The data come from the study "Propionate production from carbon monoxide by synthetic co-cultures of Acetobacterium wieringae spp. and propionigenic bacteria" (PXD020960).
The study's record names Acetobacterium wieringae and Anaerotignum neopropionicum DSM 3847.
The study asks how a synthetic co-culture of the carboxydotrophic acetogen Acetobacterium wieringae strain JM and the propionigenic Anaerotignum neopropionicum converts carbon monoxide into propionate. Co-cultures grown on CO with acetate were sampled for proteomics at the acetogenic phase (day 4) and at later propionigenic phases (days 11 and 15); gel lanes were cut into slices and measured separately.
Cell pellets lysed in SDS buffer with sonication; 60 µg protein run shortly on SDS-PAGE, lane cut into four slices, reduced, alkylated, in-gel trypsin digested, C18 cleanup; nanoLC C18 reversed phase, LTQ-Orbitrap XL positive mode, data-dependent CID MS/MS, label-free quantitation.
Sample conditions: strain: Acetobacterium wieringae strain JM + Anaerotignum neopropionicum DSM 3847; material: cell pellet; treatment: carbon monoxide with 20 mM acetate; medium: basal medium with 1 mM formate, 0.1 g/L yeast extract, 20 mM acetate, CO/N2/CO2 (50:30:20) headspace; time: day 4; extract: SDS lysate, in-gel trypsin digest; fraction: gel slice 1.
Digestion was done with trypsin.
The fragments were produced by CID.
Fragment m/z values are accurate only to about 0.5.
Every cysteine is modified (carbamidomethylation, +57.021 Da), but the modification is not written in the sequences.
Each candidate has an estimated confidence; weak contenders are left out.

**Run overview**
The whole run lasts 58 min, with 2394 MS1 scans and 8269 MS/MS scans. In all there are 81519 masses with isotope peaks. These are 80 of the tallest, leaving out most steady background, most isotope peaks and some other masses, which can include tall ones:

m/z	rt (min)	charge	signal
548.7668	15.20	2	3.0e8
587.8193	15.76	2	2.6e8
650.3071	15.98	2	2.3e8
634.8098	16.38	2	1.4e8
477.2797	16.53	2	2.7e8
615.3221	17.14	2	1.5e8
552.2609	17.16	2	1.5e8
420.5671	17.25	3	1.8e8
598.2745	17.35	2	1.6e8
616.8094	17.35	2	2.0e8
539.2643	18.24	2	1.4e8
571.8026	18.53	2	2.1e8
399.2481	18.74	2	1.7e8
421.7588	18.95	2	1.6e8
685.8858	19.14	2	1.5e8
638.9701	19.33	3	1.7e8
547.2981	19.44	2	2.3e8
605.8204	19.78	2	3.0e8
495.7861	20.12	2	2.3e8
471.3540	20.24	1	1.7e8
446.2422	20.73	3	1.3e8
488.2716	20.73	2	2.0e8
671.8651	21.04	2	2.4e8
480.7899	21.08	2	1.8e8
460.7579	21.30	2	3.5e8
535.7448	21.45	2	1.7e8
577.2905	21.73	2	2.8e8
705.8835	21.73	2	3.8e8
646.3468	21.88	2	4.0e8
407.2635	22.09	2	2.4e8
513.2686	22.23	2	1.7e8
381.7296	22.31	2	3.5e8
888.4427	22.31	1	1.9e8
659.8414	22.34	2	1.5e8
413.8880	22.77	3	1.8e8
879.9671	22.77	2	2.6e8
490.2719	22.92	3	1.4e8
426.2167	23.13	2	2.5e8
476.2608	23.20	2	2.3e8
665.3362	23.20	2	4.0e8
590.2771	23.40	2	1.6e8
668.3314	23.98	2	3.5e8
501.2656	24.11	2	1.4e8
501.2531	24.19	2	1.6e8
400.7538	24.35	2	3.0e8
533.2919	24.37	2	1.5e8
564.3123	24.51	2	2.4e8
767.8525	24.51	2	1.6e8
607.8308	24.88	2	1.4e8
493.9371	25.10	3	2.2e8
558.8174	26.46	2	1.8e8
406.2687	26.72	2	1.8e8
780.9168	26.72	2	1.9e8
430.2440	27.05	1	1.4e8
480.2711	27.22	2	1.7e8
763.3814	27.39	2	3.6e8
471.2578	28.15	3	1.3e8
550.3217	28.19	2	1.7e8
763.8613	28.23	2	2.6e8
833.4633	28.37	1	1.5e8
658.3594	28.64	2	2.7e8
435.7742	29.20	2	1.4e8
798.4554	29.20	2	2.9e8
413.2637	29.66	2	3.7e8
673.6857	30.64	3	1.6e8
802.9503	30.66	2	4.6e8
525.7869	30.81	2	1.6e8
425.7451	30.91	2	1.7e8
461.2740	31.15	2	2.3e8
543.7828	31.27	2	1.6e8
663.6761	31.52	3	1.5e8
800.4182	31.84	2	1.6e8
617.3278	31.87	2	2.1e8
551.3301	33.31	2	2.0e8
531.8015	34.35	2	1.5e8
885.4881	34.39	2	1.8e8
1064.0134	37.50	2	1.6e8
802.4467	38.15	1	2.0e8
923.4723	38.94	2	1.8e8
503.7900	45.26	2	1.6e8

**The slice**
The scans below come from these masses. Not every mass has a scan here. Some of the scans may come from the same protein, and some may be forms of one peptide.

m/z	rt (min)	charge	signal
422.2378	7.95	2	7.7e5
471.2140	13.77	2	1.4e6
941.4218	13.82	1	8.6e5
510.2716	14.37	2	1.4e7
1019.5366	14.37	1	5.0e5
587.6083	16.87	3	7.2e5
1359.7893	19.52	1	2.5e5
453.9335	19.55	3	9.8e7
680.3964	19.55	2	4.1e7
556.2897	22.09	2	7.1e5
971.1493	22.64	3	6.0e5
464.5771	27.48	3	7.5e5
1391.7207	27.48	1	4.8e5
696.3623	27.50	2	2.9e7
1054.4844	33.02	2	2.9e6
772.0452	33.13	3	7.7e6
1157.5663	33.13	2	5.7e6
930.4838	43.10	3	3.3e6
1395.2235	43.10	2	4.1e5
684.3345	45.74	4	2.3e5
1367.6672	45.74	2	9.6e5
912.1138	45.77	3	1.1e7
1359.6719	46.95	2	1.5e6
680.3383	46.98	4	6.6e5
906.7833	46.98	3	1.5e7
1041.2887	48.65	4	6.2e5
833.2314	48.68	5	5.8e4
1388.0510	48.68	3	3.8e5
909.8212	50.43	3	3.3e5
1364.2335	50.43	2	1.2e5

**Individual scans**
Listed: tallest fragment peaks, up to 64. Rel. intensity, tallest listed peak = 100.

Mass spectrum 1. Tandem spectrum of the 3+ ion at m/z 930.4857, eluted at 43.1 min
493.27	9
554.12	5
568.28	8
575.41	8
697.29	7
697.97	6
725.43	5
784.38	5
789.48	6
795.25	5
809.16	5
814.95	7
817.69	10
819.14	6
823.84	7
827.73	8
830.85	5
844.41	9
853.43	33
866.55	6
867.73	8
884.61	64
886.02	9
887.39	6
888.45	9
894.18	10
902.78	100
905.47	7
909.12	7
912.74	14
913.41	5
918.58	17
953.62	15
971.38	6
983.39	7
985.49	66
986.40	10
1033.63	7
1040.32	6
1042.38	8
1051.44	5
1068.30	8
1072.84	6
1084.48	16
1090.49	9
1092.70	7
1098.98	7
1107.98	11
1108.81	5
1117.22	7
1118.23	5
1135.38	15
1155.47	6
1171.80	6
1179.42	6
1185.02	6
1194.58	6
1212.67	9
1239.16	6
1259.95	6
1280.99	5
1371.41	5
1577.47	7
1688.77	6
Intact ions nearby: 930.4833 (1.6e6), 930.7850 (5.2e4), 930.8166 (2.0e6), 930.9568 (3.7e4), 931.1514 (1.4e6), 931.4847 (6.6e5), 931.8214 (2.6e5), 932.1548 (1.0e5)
Best match: TTAETAANYVLSNGALGAVTPVLQADNK
Assignment confidence: 90%
From: Clostridial hydrophobic W (FXB42_07820, A0A5D0WNU2)
Peak identities: y9^2+ at 493.27; b11^2+ at 568.28; b14^2+ at 697.29; y16^2+ at 784.38; b16^2+ at 789.48; b17^2+ at 817.69; b18-H2O^2+ at 844.41; b18^2+ at 853.43; y8-H2O at 866.55; y8 or y18^2+ at 884.61; b19-H2O^2+ at 894.18; b19^2+ at 902.78; b9-H2O at 905.47; b20^2+ at 953.62; y9 at 985.49; y9 M+1 at 986.40; y21^2+ at 1072.84; y10 at 1084.48; y22^2+ or b23^2+ at 1107.98; b11 or y23-NH3^2+ at 1135.38; y12 at 1212.67

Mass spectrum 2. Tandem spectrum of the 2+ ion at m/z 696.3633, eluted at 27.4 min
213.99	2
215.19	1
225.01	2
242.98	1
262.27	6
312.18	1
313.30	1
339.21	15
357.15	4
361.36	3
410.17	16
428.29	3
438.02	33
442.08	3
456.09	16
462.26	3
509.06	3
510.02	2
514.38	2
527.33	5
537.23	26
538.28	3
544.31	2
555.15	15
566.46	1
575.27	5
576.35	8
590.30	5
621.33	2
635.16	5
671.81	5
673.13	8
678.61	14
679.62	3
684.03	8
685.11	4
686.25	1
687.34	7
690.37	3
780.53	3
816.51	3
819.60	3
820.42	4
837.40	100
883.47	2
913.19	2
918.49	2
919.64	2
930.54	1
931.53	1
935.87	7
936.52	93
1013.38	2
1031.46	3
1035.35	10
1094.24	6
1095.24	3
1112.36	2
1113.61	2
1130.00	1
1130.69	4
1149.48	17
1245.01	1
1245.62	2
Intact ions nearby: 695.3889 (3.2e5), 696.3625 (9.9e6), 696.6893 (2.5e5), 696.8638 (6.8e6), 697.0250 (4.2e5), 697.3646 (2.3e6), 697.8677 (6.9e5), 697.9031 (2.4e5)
Best match: EINVVFNNTVDK
Assignment confidence: 99%
From: Clostridial hydrophobic W (FXB42_07820, A0A5D0WNU2)
Peak identities: y2 at 262.27; b3-H2O at 339.21; b3 at 357.15; y3 at 361.36; y7-H2O^2+ at 410.17; a4 at 428.29; b4-H2O at 438.02; b4 at 456.09; y4 at 462.26; a5 at 527.33; b5-H2O at 537.23; b5 at 555.15; y10^2+ at 575.27; y5 at 576.35; parent-H2O^2+ at 687.34; y6 at 690.37; b7 at 816.51; y7-NH3 at 820.42; y7 at 837.40; y8 at 936.52; b9 at 1031.46; y9 at 1035.35; b10-NH3 at 1113.61; b10 at 1130.69; y10 at 1149.48

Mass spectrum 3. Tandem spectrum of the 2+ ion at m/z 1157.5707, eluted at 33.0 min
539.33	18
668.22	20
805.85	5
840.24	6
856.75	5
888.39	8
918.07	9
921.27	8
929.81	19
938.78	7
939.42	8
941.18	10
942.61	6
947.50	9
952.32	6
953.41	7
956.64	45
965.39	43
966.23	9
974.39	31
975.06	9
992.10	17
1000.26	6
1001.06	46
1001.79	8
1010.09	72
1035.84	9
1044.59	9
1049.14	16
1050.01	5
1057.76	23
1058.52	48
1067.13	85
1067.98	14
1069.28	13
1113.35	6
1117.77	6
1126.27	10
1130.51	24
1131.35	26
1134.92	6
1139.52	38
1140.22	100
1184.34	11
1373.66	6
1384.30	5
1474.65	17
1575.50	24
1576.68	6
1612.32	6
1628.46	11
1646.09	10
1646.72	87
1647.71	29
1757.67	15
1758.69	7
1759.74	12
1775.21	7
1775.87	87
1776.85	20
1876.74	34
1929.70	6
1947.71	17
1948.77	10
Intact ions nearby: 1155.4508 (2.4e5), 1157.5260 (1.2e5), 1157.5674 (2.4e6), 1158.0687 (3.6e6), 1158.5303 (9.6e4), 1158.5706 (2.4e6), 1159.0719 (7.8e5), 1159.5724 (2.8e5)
Relative to scan 2, this peptide measures about 922.41 Da heavier. Shared peaks include scan 2's b10. Shifted by that mass: that scan's y2 to 1184.34 (y11 here), y7 to 1759.74 (y16 here).
Best match: EINVVFNNTVDKTTAETAANY
Assignment confidence: 99%
From: Clostridial hydrophobic W (FXB42_07820, A0A5D0WNU2)
Peak identities: y5 at 539.33; y6 at 668.22; y8 at 840.24; b16^2+ at 888.39; y17^2+ at 929.81; b17^2+ at 938.78; y9 at 941.18; b18^2+ at 974.39; b19^2+ at 1010.09; b20^2+ at 1067.13; y10 at 1069.28; b10-NH3 at 1113.35; b10 at 1130.51; y11 at 1184.34; b12 at 1373.66; b13 at 1474.65; b14 at 1575.50; b14 M+1 at 1576.68; b15 at 1646.72; b15 M+1 at 1647.71; b16-H2O at 1757.67; y16 at 1759.74; b16 at 1775.87; b16 M+1 at 1776.85; b17 at 1876.74; b18-H2O at 1929.70; b18 at 1947.71; b18 M+1 at 1948.77

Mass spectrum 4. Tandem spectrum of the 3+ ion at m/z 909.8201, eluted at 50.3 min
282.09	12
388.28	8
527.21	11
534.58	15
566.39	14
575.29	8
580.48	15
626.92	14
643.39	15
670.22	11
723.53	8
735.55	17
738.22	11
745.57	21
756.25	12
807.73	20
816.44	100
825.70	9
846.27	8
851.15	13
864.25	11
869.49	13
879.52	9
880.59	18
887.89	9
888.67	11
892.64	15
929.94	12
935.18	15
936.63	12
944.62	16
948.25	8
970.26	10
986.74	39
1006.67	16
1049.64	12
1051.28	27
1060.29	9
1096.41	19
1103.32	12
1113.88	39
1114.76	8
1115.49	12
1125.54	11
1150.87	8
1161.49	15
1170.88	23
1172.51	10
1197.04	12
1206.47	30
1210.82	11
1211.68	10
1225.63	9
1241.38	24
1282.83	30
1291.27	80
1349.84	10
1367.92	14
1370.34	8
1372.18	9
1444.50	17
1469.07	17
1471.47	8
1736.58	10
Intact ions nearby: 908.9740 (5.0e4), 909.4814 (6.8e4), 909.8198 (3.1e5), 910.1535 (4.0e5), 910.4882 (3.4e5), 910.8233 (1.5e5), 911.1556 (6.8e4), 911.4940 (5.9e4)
Best match: LEAITVEIVQNPADLDAYEAALAAVK
Assignment confidence: 90%
From: Clostridial hydrophobic W (FXB42_07820, A0A5D0WNU2)
Peak identities: y4 at 388.28; y7 at 643.39; b7-H2O or b14-H2O^2+ at 738.22; b7 at 756.25; y16^2+ at 816.44; b8 at 869.49; y17^2+ at 880.59; b17-H2O^2+ at 887.89; y18^2+ at 929.94; y9 at 935.18; y19^2+ at 986.74; y10 at 1006.67; y20^2+ at 1051.28; b10 at 1096.41; b21^2+ at 1113.88; y22^2+ at 1150.87; b22-H2O^2+ at 1161.49; b22^2+ at 1170.88; b23-H2O^2+ at 1197.04; b23^2+ at 1206.47; b25^2+ at 1291.27

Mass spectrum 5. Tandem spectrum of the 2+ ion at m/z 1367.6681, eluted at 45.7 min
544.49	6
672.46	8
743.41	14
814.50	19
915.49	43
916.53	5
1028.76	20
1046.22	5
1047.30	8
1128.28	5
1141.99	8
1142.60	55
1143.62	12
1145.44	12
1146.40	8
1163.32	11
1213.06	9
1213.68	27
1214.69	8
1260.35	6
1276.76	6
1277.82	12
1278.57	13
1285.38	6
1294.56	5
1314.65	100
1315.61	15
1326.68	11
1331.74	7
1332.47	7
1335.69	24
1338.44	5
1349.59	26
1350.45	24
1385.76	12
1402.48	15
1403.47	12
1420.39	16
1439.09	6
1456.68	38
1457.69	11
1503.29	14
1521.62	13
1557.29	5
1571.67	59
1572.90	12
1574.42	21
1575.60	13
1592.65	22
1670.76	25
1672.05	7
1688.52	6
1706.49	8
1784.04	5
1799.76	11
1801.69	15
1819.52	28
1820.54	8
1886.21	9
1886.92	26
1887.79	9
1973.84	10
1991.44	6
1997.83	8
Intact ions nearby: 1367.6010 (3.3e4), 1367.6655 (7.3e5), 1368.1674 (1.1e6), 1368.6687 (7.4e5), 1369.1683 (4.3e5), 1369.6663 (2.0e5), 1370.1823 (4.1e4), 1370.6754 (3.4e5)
Best match: M(ox)TEDNLQSEVDAATANITAAQANLVK
Assignment confidence: 98%
From: Clostridial hydrophobic W (FXB42_07820, A0A5D0WNU2)
Peak identities: y5 at 544.49; y6 at 672.46; y7 at 743.41; y8 at 814.50; y9 at 915.49; y9 M+1 at 916.53; y10 at 1028.76; b9-H2O at 1046.22; b9-NH3 at 1047.30; y11 at 1142.60; y11 M+1 at 1143.62; b10-H2O at 1145.44; b10 at 1163.32; y12 at 1213.68; y12 M+1 at 1214.69; b11-H2O at 1260.35; b11 at 1278.57; y13 at 1314.65; y13 M+1 at 1315.61; b12-H2O at 1331.74; b12-NH3 at 1332.47; b12 at 1349.59; b12 M+1 at 1350.45; y14 at 1385.76; b13-H2O at 1402.48; b13-H2O M+1 at 1403.47; b13 at 1420.39; y15 at 1456.68; y15 M+1 at 1457.69; b14 at 1521.62; y16 at 1571.67; b15 at 1592.65; y17 at 1670.76; b16-H2O at 1688.52; b16 at 1706.49; y18 at 1799.76; b17-H2O at 1801.69; b17 at 1819.52; b17 M+1 at 1820.54; y19 at 1886.92; y19 M+1 at 1887.79; b19-H2O at 1973.84

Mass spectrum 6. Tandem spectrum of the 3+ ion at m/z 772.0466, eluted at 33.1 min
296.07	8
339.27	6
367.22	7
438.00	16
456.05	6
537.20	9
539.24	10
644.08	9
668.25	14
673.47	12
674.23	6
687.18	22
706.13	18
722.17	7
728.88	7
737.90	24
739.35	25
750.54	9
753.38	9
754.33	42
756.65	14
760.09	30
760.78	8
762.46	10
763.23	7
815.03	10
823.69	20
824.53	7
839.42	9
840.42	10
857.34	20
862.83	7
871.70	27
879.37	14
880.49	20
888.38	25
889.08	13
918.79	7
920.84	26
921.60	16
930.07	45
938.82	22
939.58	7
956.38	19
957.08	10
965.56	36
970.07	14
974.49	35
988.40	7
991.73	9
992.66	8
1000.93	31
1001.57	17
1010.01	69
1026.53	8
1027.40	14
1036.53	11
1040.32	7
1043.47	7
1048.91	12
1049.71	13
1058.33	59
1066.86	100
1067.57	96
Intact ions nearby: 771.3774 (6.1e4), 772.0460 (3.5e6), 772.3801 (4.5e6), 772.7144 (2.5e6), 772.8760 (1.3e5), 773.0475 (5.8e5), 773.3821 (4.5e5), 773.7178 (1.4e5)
Same neutral mass as scan 3, at another charge and at about the same time. The peaks in common include that scan's b16^2+, b17^2+, b18^2+, b19^2+, b20^2+, y5, y6 and y8.
Best match: EINVVFNNTVDKTTAETAANY
Assignment confidence: 99%
From: Clostridial hydrophobic W (FXB42_07820, A0A5D0WNU2)
Peak identities: y2 at 296.07; y3 at 367.22; y4 at 438.00; b4 at 456.05; b5-H2O at 537.20; y5 at 539.24; y6 at 668.25; b12^2+ at 687.18; y7-NH3 at 722.17; b13-H2O^2+ at 728.88; b13^2+ at 737.90; y7 at 739.35; b15^2+ at 823.69; y8 at 840.42; b16-H2O^2+ at 879.37; y16^2+ at 880.49; b16^2+ at 888.38; b17^2+ at 938.82; b18-H2O^2+ at 965.56; b18^2+ at 974.49; b19-H2O^2+ at 1000.93; b19^2+ at 1010.01; y19^2+ at 1036.53; b20^2+ at 1066.86

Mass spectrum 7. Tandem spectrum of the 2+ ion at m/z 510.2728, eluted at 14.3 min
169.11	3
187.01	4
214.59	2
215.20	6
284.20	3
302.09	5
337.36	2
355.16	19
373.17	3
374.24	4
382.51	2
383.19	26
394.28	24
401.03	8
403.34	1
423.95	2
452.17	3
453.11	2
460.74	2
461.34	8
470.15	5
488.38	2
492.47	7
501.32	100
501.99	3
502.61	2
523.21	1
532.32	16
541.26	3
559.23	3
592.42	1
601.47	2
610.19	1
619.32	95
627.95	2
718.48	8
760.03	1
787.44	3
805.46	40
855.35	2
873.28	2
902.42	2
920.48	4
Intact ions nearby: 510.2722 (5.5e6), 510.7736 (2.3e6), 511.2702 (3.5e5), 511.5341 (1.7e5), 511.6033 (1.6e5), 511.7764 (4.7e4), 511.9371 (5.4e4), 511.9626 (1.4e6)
Best match: VDSVSASNLK
Assignment confidence: 99%
From: Clostridial hydrophobic W (FXB42_07820, A0A5D0WNU2)
Peak identities: a2 at 187.01; b2 at 215.20; b3-H2O at 284.20; b3 at 302.09; a4 at 373.17; y3 at 374.24; b4-H2O at 383.19; y8-H2O^2+ at 394.28; b4 at 401.03; y9^2+ at 460.74; y4 at 461.34; b5-H2O at 470.15; parent-H2O^2+ at 501.32; y5 at 532.32; b6-H2O at 541.26; b6 at 559.23; y6 at 619.32; y7 at 718.48; y8-H2O at 787.44; y8 at 805.46; y9-H2O at 902.42; y9 at 920.48

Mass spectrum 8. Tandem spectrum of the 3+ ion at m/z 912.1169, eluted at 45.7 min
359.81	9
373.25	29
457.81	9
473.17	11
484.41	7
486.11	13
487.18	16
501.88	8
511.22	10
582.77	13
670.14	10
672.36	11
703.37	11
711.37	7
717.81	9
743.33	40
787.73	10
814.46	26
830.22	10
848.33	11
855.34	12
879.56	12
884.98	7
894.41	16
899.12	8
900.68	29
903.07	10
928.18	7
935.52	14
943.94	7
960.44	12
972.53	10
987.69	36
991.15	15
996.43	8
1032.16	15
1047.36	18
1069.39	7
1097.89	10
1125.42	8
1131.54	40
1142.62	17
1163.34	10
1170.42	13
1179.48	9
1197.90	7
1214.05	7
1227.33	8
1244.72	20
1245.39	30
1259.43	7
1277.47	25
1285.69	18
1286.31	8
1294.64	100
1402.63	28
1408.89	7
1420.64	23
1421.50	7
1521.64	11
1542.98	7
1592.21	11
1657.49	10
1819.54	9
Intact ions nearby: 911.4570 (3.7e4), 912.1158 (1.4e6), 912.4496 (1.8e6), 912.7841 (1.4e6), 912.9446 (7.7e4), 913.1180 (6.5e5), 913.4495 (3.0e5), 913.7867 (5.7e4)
Same neutral mass as scan 5, in a different charge state and at about the same time. Shared peaks include that scan's b10, b13, b14, y6, y7, y8 and y11.
Best match: M(ox)TEDNLQSEVDAATANITAAQANLVK
Assignment confidence: 99%
From: Clostridial hydrophobic W (FXB42_07820, A0A5D0WNU2)
Peak identities: y4 at 473.17; y6 at 672.36; b6-NH3 at 703.37; y7 at 743.33; b15-H2O^2+ at 787.73; y8 at 814.46; b7-H2O at 830.22; b7 at 848.33; y18^2+ at 900.68; y19^2+ at 943.94; b19-H2O^2+ at 987.69; b19^2+ at 996.43; b20^2+ at 1032.16; b9-NH3 at 1047.36; b22^2+ at 1131.54; y11 at 1142.62; b10 at 1163.34; y23^2+ or b23-H2O^2+ at 1179.48; b24^2+ at 1245.39; b25^2+ or y25^2+ at 1294.64; b13-H2O at 1402.63; b13 at 1420.64; b13 M+1 at 1421.50; b14 at 1521.64

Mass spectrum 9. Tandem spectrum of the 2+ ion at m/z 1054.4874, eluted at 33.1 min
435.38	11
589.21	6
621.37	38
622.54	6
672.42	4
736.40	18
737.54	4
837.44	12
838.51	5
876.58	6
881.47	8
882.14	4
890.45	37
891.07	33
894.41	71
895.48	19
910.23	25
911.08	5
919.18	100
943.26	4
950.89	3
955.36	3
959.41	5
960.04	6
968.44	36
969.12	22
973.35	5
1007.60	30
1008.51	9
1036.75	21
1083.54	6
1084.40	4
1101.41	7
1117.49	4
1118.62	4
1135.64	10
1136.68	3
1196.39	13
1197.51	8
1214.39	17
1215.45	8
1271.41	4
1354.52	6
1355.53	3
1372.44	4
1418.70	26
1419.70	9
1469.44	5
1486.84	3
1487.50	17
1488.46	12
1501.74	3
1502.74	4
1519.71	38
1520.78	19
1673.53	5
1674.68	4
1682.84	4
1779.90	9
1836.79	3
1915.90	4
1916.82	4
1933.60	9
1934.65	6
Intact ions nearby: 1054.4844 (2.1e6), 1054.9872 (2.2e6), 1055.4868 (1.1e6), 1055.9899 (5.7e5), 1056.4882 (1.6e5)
Best match: GDVGPYTN(-nh3)GEQLGTDGEFLR
Assignment confidence: 70%
From: Clostridial hydrophobic W (FXB42_07820, A0A5D0WNU2), if the peptide is right
Peak identities: y3 at 435.38; b6 at 589.21; y5 at 621.37; y5 M+1 at 622.54; b7-H2O at 672.42; y6 at 736.40; y6 M+1 at 737.54; y7 at 837.44; y7 M+1 at 838.51; y8-H2O at 876.58; y16-H2O^2+ at 881.47; y16^2+ at 890.45; y8 at 894.41; y8 M+1 at 895.48; y17-H2O^2+ at 910.23; y17^2+ at 919.18; b10-H2O at 955.36; y18^2+ at 968.44; b10 at 973.35; y9 at 1007.60; y9 M+1 at 1008.51; b11-H2O at 1083.54; b11 at 1101.41; y10-H2O at 1117.49; y10-NH3 at 1118.62; y10 at 1135.64; y10 M+1 at 1136.68; b12-H2O at 1196.39; b12 at 1214.39; b12 M+1 at 1215.45; b13 at 1271.41; b14-H2O at 1354.52; b14 at 1372.44; y13 at 1418.70; y13 M+1 at 1419.70; b15 at 1487.50; b15 M+1 at 1488.46; y14-H2O at 1501.74; y14-NH3 at 1502.74; y14 at 1519.71; y14 M+1 at 1520.78; b17 at 1673.53; b17 M+1 at 1674.68; y15 at 1682.84; y16 at 1779.90; y17 at 1836.79; b19-H2O at 1915.90; b19 at 1933.60; b19 M+1 at 1934.65

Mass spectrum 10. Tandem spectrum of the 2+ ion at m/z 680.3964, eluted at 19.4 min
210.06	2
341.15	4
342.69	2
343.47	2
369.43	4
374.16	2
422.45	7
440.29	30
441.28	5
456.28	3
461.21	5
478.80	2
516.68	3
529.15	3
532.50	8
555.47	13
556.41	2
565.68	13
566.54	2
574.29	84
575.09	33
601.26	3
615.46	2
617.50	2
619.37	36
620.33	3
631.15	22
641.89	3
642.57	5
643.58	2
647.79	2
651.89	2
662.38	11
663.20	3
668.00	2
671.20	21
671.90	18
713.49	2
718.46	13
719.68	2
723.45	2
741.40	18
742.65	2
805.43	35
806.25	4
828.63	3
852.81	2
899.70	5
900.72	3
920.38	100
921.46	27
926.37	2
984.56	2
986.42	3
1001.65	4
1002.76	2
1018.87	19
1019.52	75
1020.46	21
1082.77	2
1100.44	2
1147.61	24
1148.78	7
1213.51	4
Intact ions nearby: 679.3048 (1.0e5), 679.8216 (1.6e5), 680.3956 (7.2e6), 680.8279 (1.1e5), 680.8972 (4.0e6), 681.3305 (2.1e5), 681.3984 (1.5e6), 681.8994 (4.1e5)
Relative to scan 7, this peptide measures about 340.25 Da heavier. Recurring here: that scan's y3, y4, y6, y7, y8 and y9. Shifted by that mass, divided by the ion's charge: that scan's b2 to 555.47 (b5 here), b4 to 741.40 (b7 here), y9^2+ to 631.15 (y12^2+ here).
Best match: VLKVDSVSASNLK
Assignment confidence: 99%
From: Clostridial hydrophobic W (FXB42_07820, A0A5D0WNU2)
Peak identities: b3 at 341.15; y3 at 374.16; b4-H2O at 422.45; b4 at 440.29; b4 M+1 at 441.28; y4 at 461.21; b5 at 555.47; b5 M+1 at 556.41; y11^2+ at 574.29; y6-H2O at 601.26; y6 at 619.37; y6 M+1 at 620.33; y12^2+ at 631.15; parent-H2O^2+ at 671.20; y7 at 718.46; b7-H2O at 723.45; b7 at 741.40; y8 at 805.43; y8 M+1 at 806.25; y9 at 920.38; y9 M+1 at 921.46; b10 at 986.42; y10-H2O at 1001.65; y10-H2O M+1 at 1002.76; y10 at 1019.52; y10 M+1 at 1020.46; b11 at 1100.44; y11 at 1147.61; y11 M+1 at 1148.78

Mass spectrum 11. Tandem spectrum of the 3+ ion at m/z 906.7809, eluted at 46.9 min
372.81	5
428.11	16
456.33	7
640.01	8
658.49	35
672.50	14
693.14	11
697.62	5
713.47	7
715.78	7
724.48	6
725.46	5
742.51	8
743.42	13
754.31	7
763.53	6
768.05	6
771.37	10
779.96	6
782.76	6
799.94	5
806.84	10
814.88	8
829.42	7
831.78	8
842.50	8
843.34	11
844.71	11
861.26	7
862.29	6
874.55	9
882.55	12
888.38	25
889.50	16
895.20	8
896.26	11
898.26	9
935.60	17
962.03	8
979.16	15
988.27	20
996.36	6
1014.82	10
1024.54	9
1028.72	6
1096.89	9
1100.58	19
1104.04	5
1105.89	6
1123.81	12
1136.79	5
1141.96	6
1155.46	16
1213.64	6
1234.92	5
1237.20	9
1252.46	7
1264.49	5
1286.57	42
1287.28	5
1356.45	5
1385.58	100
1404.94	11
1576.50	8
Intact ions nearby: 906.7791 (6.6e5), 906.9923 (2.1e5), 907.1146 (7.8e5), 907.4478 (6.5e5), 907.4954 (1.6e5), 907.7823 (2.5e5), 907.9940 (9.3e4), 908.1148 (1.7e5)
Relative to scan 5, this peptide measures about 16.00 Da lighter. Recurring here: scan 5's y6, y7, y10, y12 and y14.
Best match: MTEDNLQSEVDAATANITAAQANLVK
Assignment confidence: 90%
From: Clostridial hydrophobic W (FXB42_07820, A0A5D0WNU2)
Peak identities: y4-NH3 at 456.33; y6 at 672.50; y7 at 743.42; b15-H2O^2+ at 779.96; y10 at 1028.72; b22^2+ at 1123.81; y12 at 1213.64; b24^2+ at 1237.20; b25^2+ at 1286.57; y14 at 1385.58

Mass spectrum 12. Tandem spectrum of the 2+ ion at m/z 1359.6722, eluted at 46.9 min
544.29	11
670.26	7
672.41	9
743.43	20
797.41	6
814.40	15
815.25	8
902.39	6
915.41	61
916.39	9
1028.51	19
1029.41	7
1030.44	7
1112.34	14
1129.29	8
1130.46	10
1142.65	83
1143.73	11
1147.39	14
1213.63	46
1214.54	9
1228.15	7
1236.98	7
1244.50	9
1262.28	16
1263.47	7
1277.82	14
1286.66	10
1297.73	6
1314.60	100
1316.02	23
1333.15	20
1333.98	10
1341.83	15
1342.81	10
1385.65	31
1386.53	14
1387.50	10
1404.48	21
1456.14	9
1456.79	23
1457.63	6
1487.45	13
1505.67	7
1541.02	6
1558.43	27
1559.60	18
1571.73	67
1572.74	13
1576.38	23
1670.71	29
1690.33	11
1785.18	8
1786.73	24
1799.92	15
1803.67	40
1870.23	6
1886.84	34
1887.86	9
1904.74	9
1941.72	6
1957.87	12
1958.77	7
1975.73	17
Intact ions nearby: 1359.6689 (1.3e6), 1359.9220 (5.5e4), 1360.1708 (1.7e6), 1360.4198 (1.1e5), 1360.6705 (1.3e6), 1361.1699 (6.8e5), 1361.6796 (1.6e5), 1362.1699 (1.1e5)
The same neutral mass as scan 11, at another charge and at about the same time. Recurring here: that scan's y6, y7, y10, y12 and y14.
Best match: MTEDNLQSEVDAATANITAAQANLVK
Assignment confidence: 99%
From: Clostridial hydrophobic W (FXB42_07820, A0A5D0WNU2)
Peak identities: y5 at 544.29; y6 at 672.41; y7 at 743.43; y8-NH3 at 797.41; y8 at 814.40; b8-NH3 at 902.39; y9 at 915.41; y9 M+1 at 916.39; y10 at 1028.51; y10 M+1 at 1029.41; b10-H2O at 1129.29; b10-NH3 at 1130.46; y11 at 1142.65; y11 M+1 at 1143.73; b10 at 1147.39; y12 at 1213.63; y12 M+1 at 1214.54; b11-H2O at 1244.50; b11 at 1262.28; b11 M+1 at 1263.47; y13-NH3 at 1297.73; y13 at 1314.60; y14 at 1385.65; y14 M+1 at 1386.53; b13 at 1404.48; y15 at 1456.79; y15 M+1 at 1457.63; b14-H2O at 1487.45; b14 at 1505.67; y16 at 1571.73; y16 M+1 at 1572.74; y17 at 1670.71; b17-NH3 at 1786.73; y18 at 1799.92; b17 at 1803.67; y19 at 1886.84; y19 M+1 at 1887.86; b18 at 1904.74; b19 at 1975.73

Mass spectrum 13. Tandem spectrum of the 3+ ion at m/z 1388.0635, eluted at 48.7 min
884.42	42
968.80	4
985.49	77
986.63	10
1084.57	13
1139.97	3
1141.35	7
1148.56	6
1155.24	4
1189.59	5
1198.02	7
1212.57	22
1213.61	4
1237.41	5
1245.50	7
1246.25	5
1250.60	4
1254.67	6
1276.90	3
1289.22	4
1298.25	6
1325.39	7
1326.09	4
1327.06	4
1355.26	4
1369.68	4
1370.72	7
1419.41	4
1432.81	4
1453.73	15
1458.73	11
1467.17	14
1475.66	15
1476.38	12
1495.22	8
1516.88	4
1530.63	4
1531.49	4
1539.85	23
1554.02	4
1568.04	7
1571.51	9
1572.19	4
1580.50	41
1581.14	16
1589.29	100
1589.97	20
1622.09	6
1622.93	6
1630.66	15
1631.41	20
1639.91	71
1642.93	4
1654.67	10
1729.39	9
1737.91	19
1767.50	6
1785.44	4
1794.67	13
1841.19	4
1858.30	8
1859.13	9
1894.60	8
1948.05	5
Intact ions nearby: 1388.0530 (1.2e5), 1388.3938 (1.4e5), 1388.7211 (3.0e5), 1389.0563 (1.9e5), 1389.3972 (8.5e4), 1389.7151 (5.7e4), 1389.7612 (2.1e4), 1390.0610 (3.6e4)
Compared with scan 1, the neutral mass is about 1372.73 Da heavier. Shared peaks include that scan's y9, y10 and y12. Shifted by that mass, divided by the ion's charge: scan 1's b11^2+ to 1254.67 (b23^2+ here), b16^2+ to 1475.66 (b28^2+ here), b18^2+ to 1539.85 (b30^2+ here), b19^2+ to 1589.29 (b31^2+ here), b20^2+ to 1639.91 (b32^2+ here).
Best match: EINVVFNNTVDKTTAETAANYVLSNGALGAVTPVLQADNK
Assignment confidence: 90%
From: Clostridial hydrophobic W (FXB42_07820, A0A5D0WNU2)
Peak identities: y8 at 884.42; y9 at 985.49; y9 M+1 at 986.63; y10 at 1084.57; b22^2+ at 1198.02; y12 at 1212.57; y12 M+1 at 1213.61; b23^2+ at 1254.67; b24^2+ at 1298.25; b25^2+ at 1355.26; y15 at 1453.73; b28-NH3^2+ or b28-H2O^2+ at 1467.17; b28^2+ at 1475.66; b29-H2O^2+ at 1495.22; y30^2+ at 1516.88; b30^2+ at 1539.85; b31-H2O^2+ at 1580.50; b31^2+ at 1589.29; b32^2+ at 1639.91; y17 at 1654.67; b34^2+ at 1737.91; b35-H2O^2+ at 1785.44; b35^2+ at 1794.67; b18 at 1948.05

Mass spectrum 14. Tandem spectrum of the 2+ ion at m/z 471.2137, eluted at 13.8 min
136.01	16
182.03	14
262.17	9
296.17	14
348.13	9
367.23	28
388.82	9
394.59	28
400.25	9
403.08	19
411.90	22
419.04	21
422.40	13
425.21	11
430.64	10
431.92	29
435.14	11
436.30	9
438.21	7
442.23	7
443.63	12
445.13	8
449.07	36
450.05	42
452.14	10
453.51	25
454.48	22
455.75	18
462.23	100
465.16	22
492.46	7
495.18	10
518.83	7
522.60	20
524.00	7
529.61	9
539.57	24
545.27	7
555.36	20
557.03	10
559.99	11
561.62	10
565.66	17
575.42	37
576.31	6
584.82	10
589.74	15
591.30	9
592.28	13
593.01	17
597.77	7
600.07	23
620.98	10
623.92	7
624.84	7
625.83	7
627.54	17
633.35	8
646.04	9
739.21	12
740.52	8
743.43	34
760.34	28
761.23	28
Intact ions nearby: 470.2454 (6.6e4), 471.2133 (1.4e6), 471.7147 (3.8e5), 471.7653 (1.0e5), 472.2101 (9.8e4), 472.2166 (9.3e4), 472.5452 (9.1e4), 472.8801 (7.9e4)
Compared with scan 6, this peptide measures about 1372.71 Da lighter. Recurring here: scan 6's y2, y3, y4 and y7.
Best match: TTAETAANY
Assignment confidence: 99%
From: Clostridial hydrophobic W (FXB42_07820, A0A5D0WNU2)
Peak identities: imm Y at 136.01; y1 at 182.03; y2 at 296.17; y3 at 367.23; b4 at 403.08; y4 at 438.21; parent-H2O^2+ at 462.23; b6 at 575.42; b6 M+1 at 576.31; y7 at 739.21; b8-NH3 at 743.43; b8 at 760.34

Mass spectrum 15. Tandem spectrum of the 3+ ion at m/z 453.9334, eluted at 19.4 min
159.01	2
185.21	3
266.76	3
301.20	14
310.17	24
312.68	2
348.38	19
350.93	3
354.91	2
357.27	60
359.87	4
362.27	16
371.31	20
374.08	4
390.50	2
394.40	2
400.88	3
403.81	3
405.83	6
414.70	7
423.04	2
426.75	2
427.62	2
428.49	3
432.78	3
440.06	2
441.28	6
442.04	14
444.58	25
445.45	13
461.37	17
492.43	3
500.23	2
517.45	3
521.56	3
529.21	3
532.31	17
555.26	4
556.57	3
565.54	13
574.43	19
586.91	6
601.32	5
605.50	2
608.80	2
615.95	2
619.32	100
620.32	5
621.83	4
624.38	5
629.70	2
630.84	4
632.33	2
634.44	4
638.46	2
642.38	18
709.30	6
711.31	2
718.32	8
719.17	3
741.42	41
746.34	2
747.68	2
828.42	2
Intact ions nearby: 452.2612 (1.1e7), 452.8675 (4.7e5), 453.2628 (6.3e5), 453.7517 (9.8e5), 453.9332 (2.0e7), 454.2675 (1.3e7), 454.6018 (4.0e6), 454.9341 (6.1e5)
Same neutral mass as scan 10, in a different charge state and at about the same time. Recurring here: scan 10's b5, b7, y6, y7, y11^2+ and y12^2+.
Best match: VLKVDSVSASNLK
Assignment confidence: 99%
From: Clostridial hydrophobic W (FXB42_07820, A0A5D0WNU2)
Peak identities: a2 at 185.21; y6-H2O^2+ at 301.20; y6^2+ at 310.17; y3-NH3 at 357.27; b7-H2O^2+ at 362.27; b7^2+ at 371.31; b8^2+ at 414.70; y5 at 532.31; b5 at 555.26; y11-H2O^2+ at 565.54; y11^2+ at 574.43; y6 at 619.32; y6 M+1 at 620.32; b6-H2O at 624.38; y12^2+ at 630.84; b6 at 642.38; y7 at 718.32; y7 M+1 at 719.17; b7 at 741.42; b8 at 828.42

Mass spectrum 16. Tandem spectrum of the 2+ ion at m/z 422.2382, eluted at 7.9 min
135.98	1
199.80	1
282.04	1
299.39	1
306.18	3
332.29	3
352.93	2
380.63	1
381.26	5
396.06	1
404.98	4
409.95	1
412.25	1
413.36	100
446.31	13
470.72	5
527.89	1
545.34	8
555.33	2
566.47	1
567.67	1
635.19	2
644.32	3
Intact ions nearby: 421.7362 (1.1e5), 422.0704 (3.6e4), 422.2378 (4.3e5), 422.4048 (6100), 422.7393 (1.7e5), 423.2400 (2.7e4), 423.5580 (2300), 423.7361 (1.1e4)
Best match: QAVVNANK
Assignment confidence: 99%
From: Clostridial hydrophobic W (FXB42_07820, A0A5D0WNU2)
Peak identities: y3 at 332.29; b4-NH3 at 381.26; parent-H2O^2+ at 413.36; y4 at 446.31; y5 at 545.34; y6 at 644.32

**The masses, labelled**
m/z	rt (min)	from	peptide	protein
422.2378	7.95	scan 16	QAVVNANK	Clostridial hydrophobic W (A0A5D0WNU2)
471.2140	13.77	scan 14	TTAETAANY	Clostridial hydrophobic W (A0A5D0WNU2)
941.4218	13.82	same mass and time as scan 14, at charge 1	TTAETAANY	Clostridial hydrophobic W (A0A5D0WNU2)
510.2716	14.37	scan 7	VDSVSASNLK	Clostridial hydrophobic W (A0A5D0WNU2)
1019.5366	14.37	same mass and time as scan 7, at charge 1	VDSVSASNLK	Clostridial hydrophobic W (A0A5D0WNU2)
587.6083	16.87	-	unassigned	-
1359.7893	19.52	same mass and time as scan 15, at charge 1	VLKVDSVSASNLK	Clostridial hydrophobic W (A0A5D0WNU2)
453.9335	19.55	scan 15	VLKVDSVSASNLK	Clostridial hydrophobic W (A0A5D0WNU2)
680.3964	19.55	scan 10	VLKVDSVSASNLK	Clostridial hydrophobic W (A0A5D0WNU2)
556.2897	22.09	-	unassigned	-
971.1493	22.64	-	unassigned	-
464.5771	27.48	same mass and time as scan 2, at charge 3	EINVVFNNTVDK	Clostridial hydrophobic W (A0A5D0WNU2)
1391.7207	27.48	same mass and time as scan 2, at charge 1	EINVVFNNTVDK	Clostridial hydrophobic W (A0A5D0WNU2)
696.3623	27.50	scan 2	EINVVFNNTVDK	Clostridial hydrophobic W (A0A5D0WNU2)
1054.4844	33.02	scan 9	GDVGPYTN(-nh3)GEQLGTDGEFLR (uncertain)	Clostridial hydrophobic W (A0A5D0WNU2), if the peptide is right
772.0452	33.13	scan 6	EINVVFNNTVDKTTAETAANY	Clostridial hydrophobic W (A0A5D0WNU2)
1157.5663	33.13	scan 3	EINVVFNNTVDKTTAETAANY	Clostridial hydrophobic W (A0A5D0WNU2)
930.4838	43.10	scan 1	TTAETAANYVLSNGALGAVTPVLQADNK	Clostridial hydrophobic W (A0A5D0WNU2)
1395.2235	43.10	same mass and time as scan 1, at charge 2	TTAETAANYVLSNGALGAVTPVLQADNK	Clostridial hydrophobic W (A0A5D0WNU2)
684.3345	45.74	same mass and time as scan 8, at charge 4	M(ox)TEDNLQSEVDAATANITAAQANLVK	Clostridial hydrophobic W (A0A5D0WNU2)
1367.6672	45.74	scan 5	M(ox)TEDNLQSEVDAATANITAAQANLVK	Clostridial hydrophobic W (A0A5D0WNU2)
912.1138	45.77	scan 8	M(ox)TEDNLQSEVDAATANITAAQANLVK	Clostridial hydrophobic W (A0A5D0WNU2)
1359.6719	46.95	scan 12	MTEDNLQSEVDAATANITAAQANLVK	Clostridial hydrophobic W (A0A5D0WNU2)
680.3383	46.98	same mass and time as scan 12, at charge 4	MTEDNLQSEVDAATANITAAQANLVK	Clostridial hydrophobic W (A0A5D0WNU2)
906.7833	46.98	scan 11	MTEDNLQSEVDAATANITAAQANLVK	Clostridial hydrophobic W (A0A5D0WNU2)
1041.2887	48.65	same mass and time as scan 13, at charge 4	EINVVFNNTVDKTTAETAANYVLSNGALGAVTPVLQADNK	Clostridial hydrophobic W (A0A5D0WNU2)
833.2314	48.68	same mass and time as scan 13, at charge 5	EINVVFNNTVDKTTAETAANYVLSNGALGAVTPVLQADNK	Clostridial hydrophobic W (A0A5D0WNU2)
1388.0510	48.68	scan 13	EINVVFNNTVDKTTAETAANYVLSNGALGAVTPVLQADNK	Clostridial hydrophobic W (A0A5D0WNU2)
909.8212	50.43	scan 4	LEAITVEIVQNPADLDAYEAALAAVK	Clostridial hydrophobic W (A0A5D0WNU2)
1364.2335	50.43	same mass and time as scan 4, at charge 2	LEAITVEIVQNPADLDAYEAALAAVK	Clostridial hydrophobic W (A0A5D0WNU2)

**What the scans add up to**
- Scans 1, 2, 3, 4, 5, 6, 7, 8, 10, 11, 12, 13, 14, 15 and 16: 10 peptides of Clostridial hydrophobic W (FXB42_07820, A0A5D0WNU2). These scans cover residues 183-208 and 221-307 of its 1113 residues. Scan 9 may belong here too.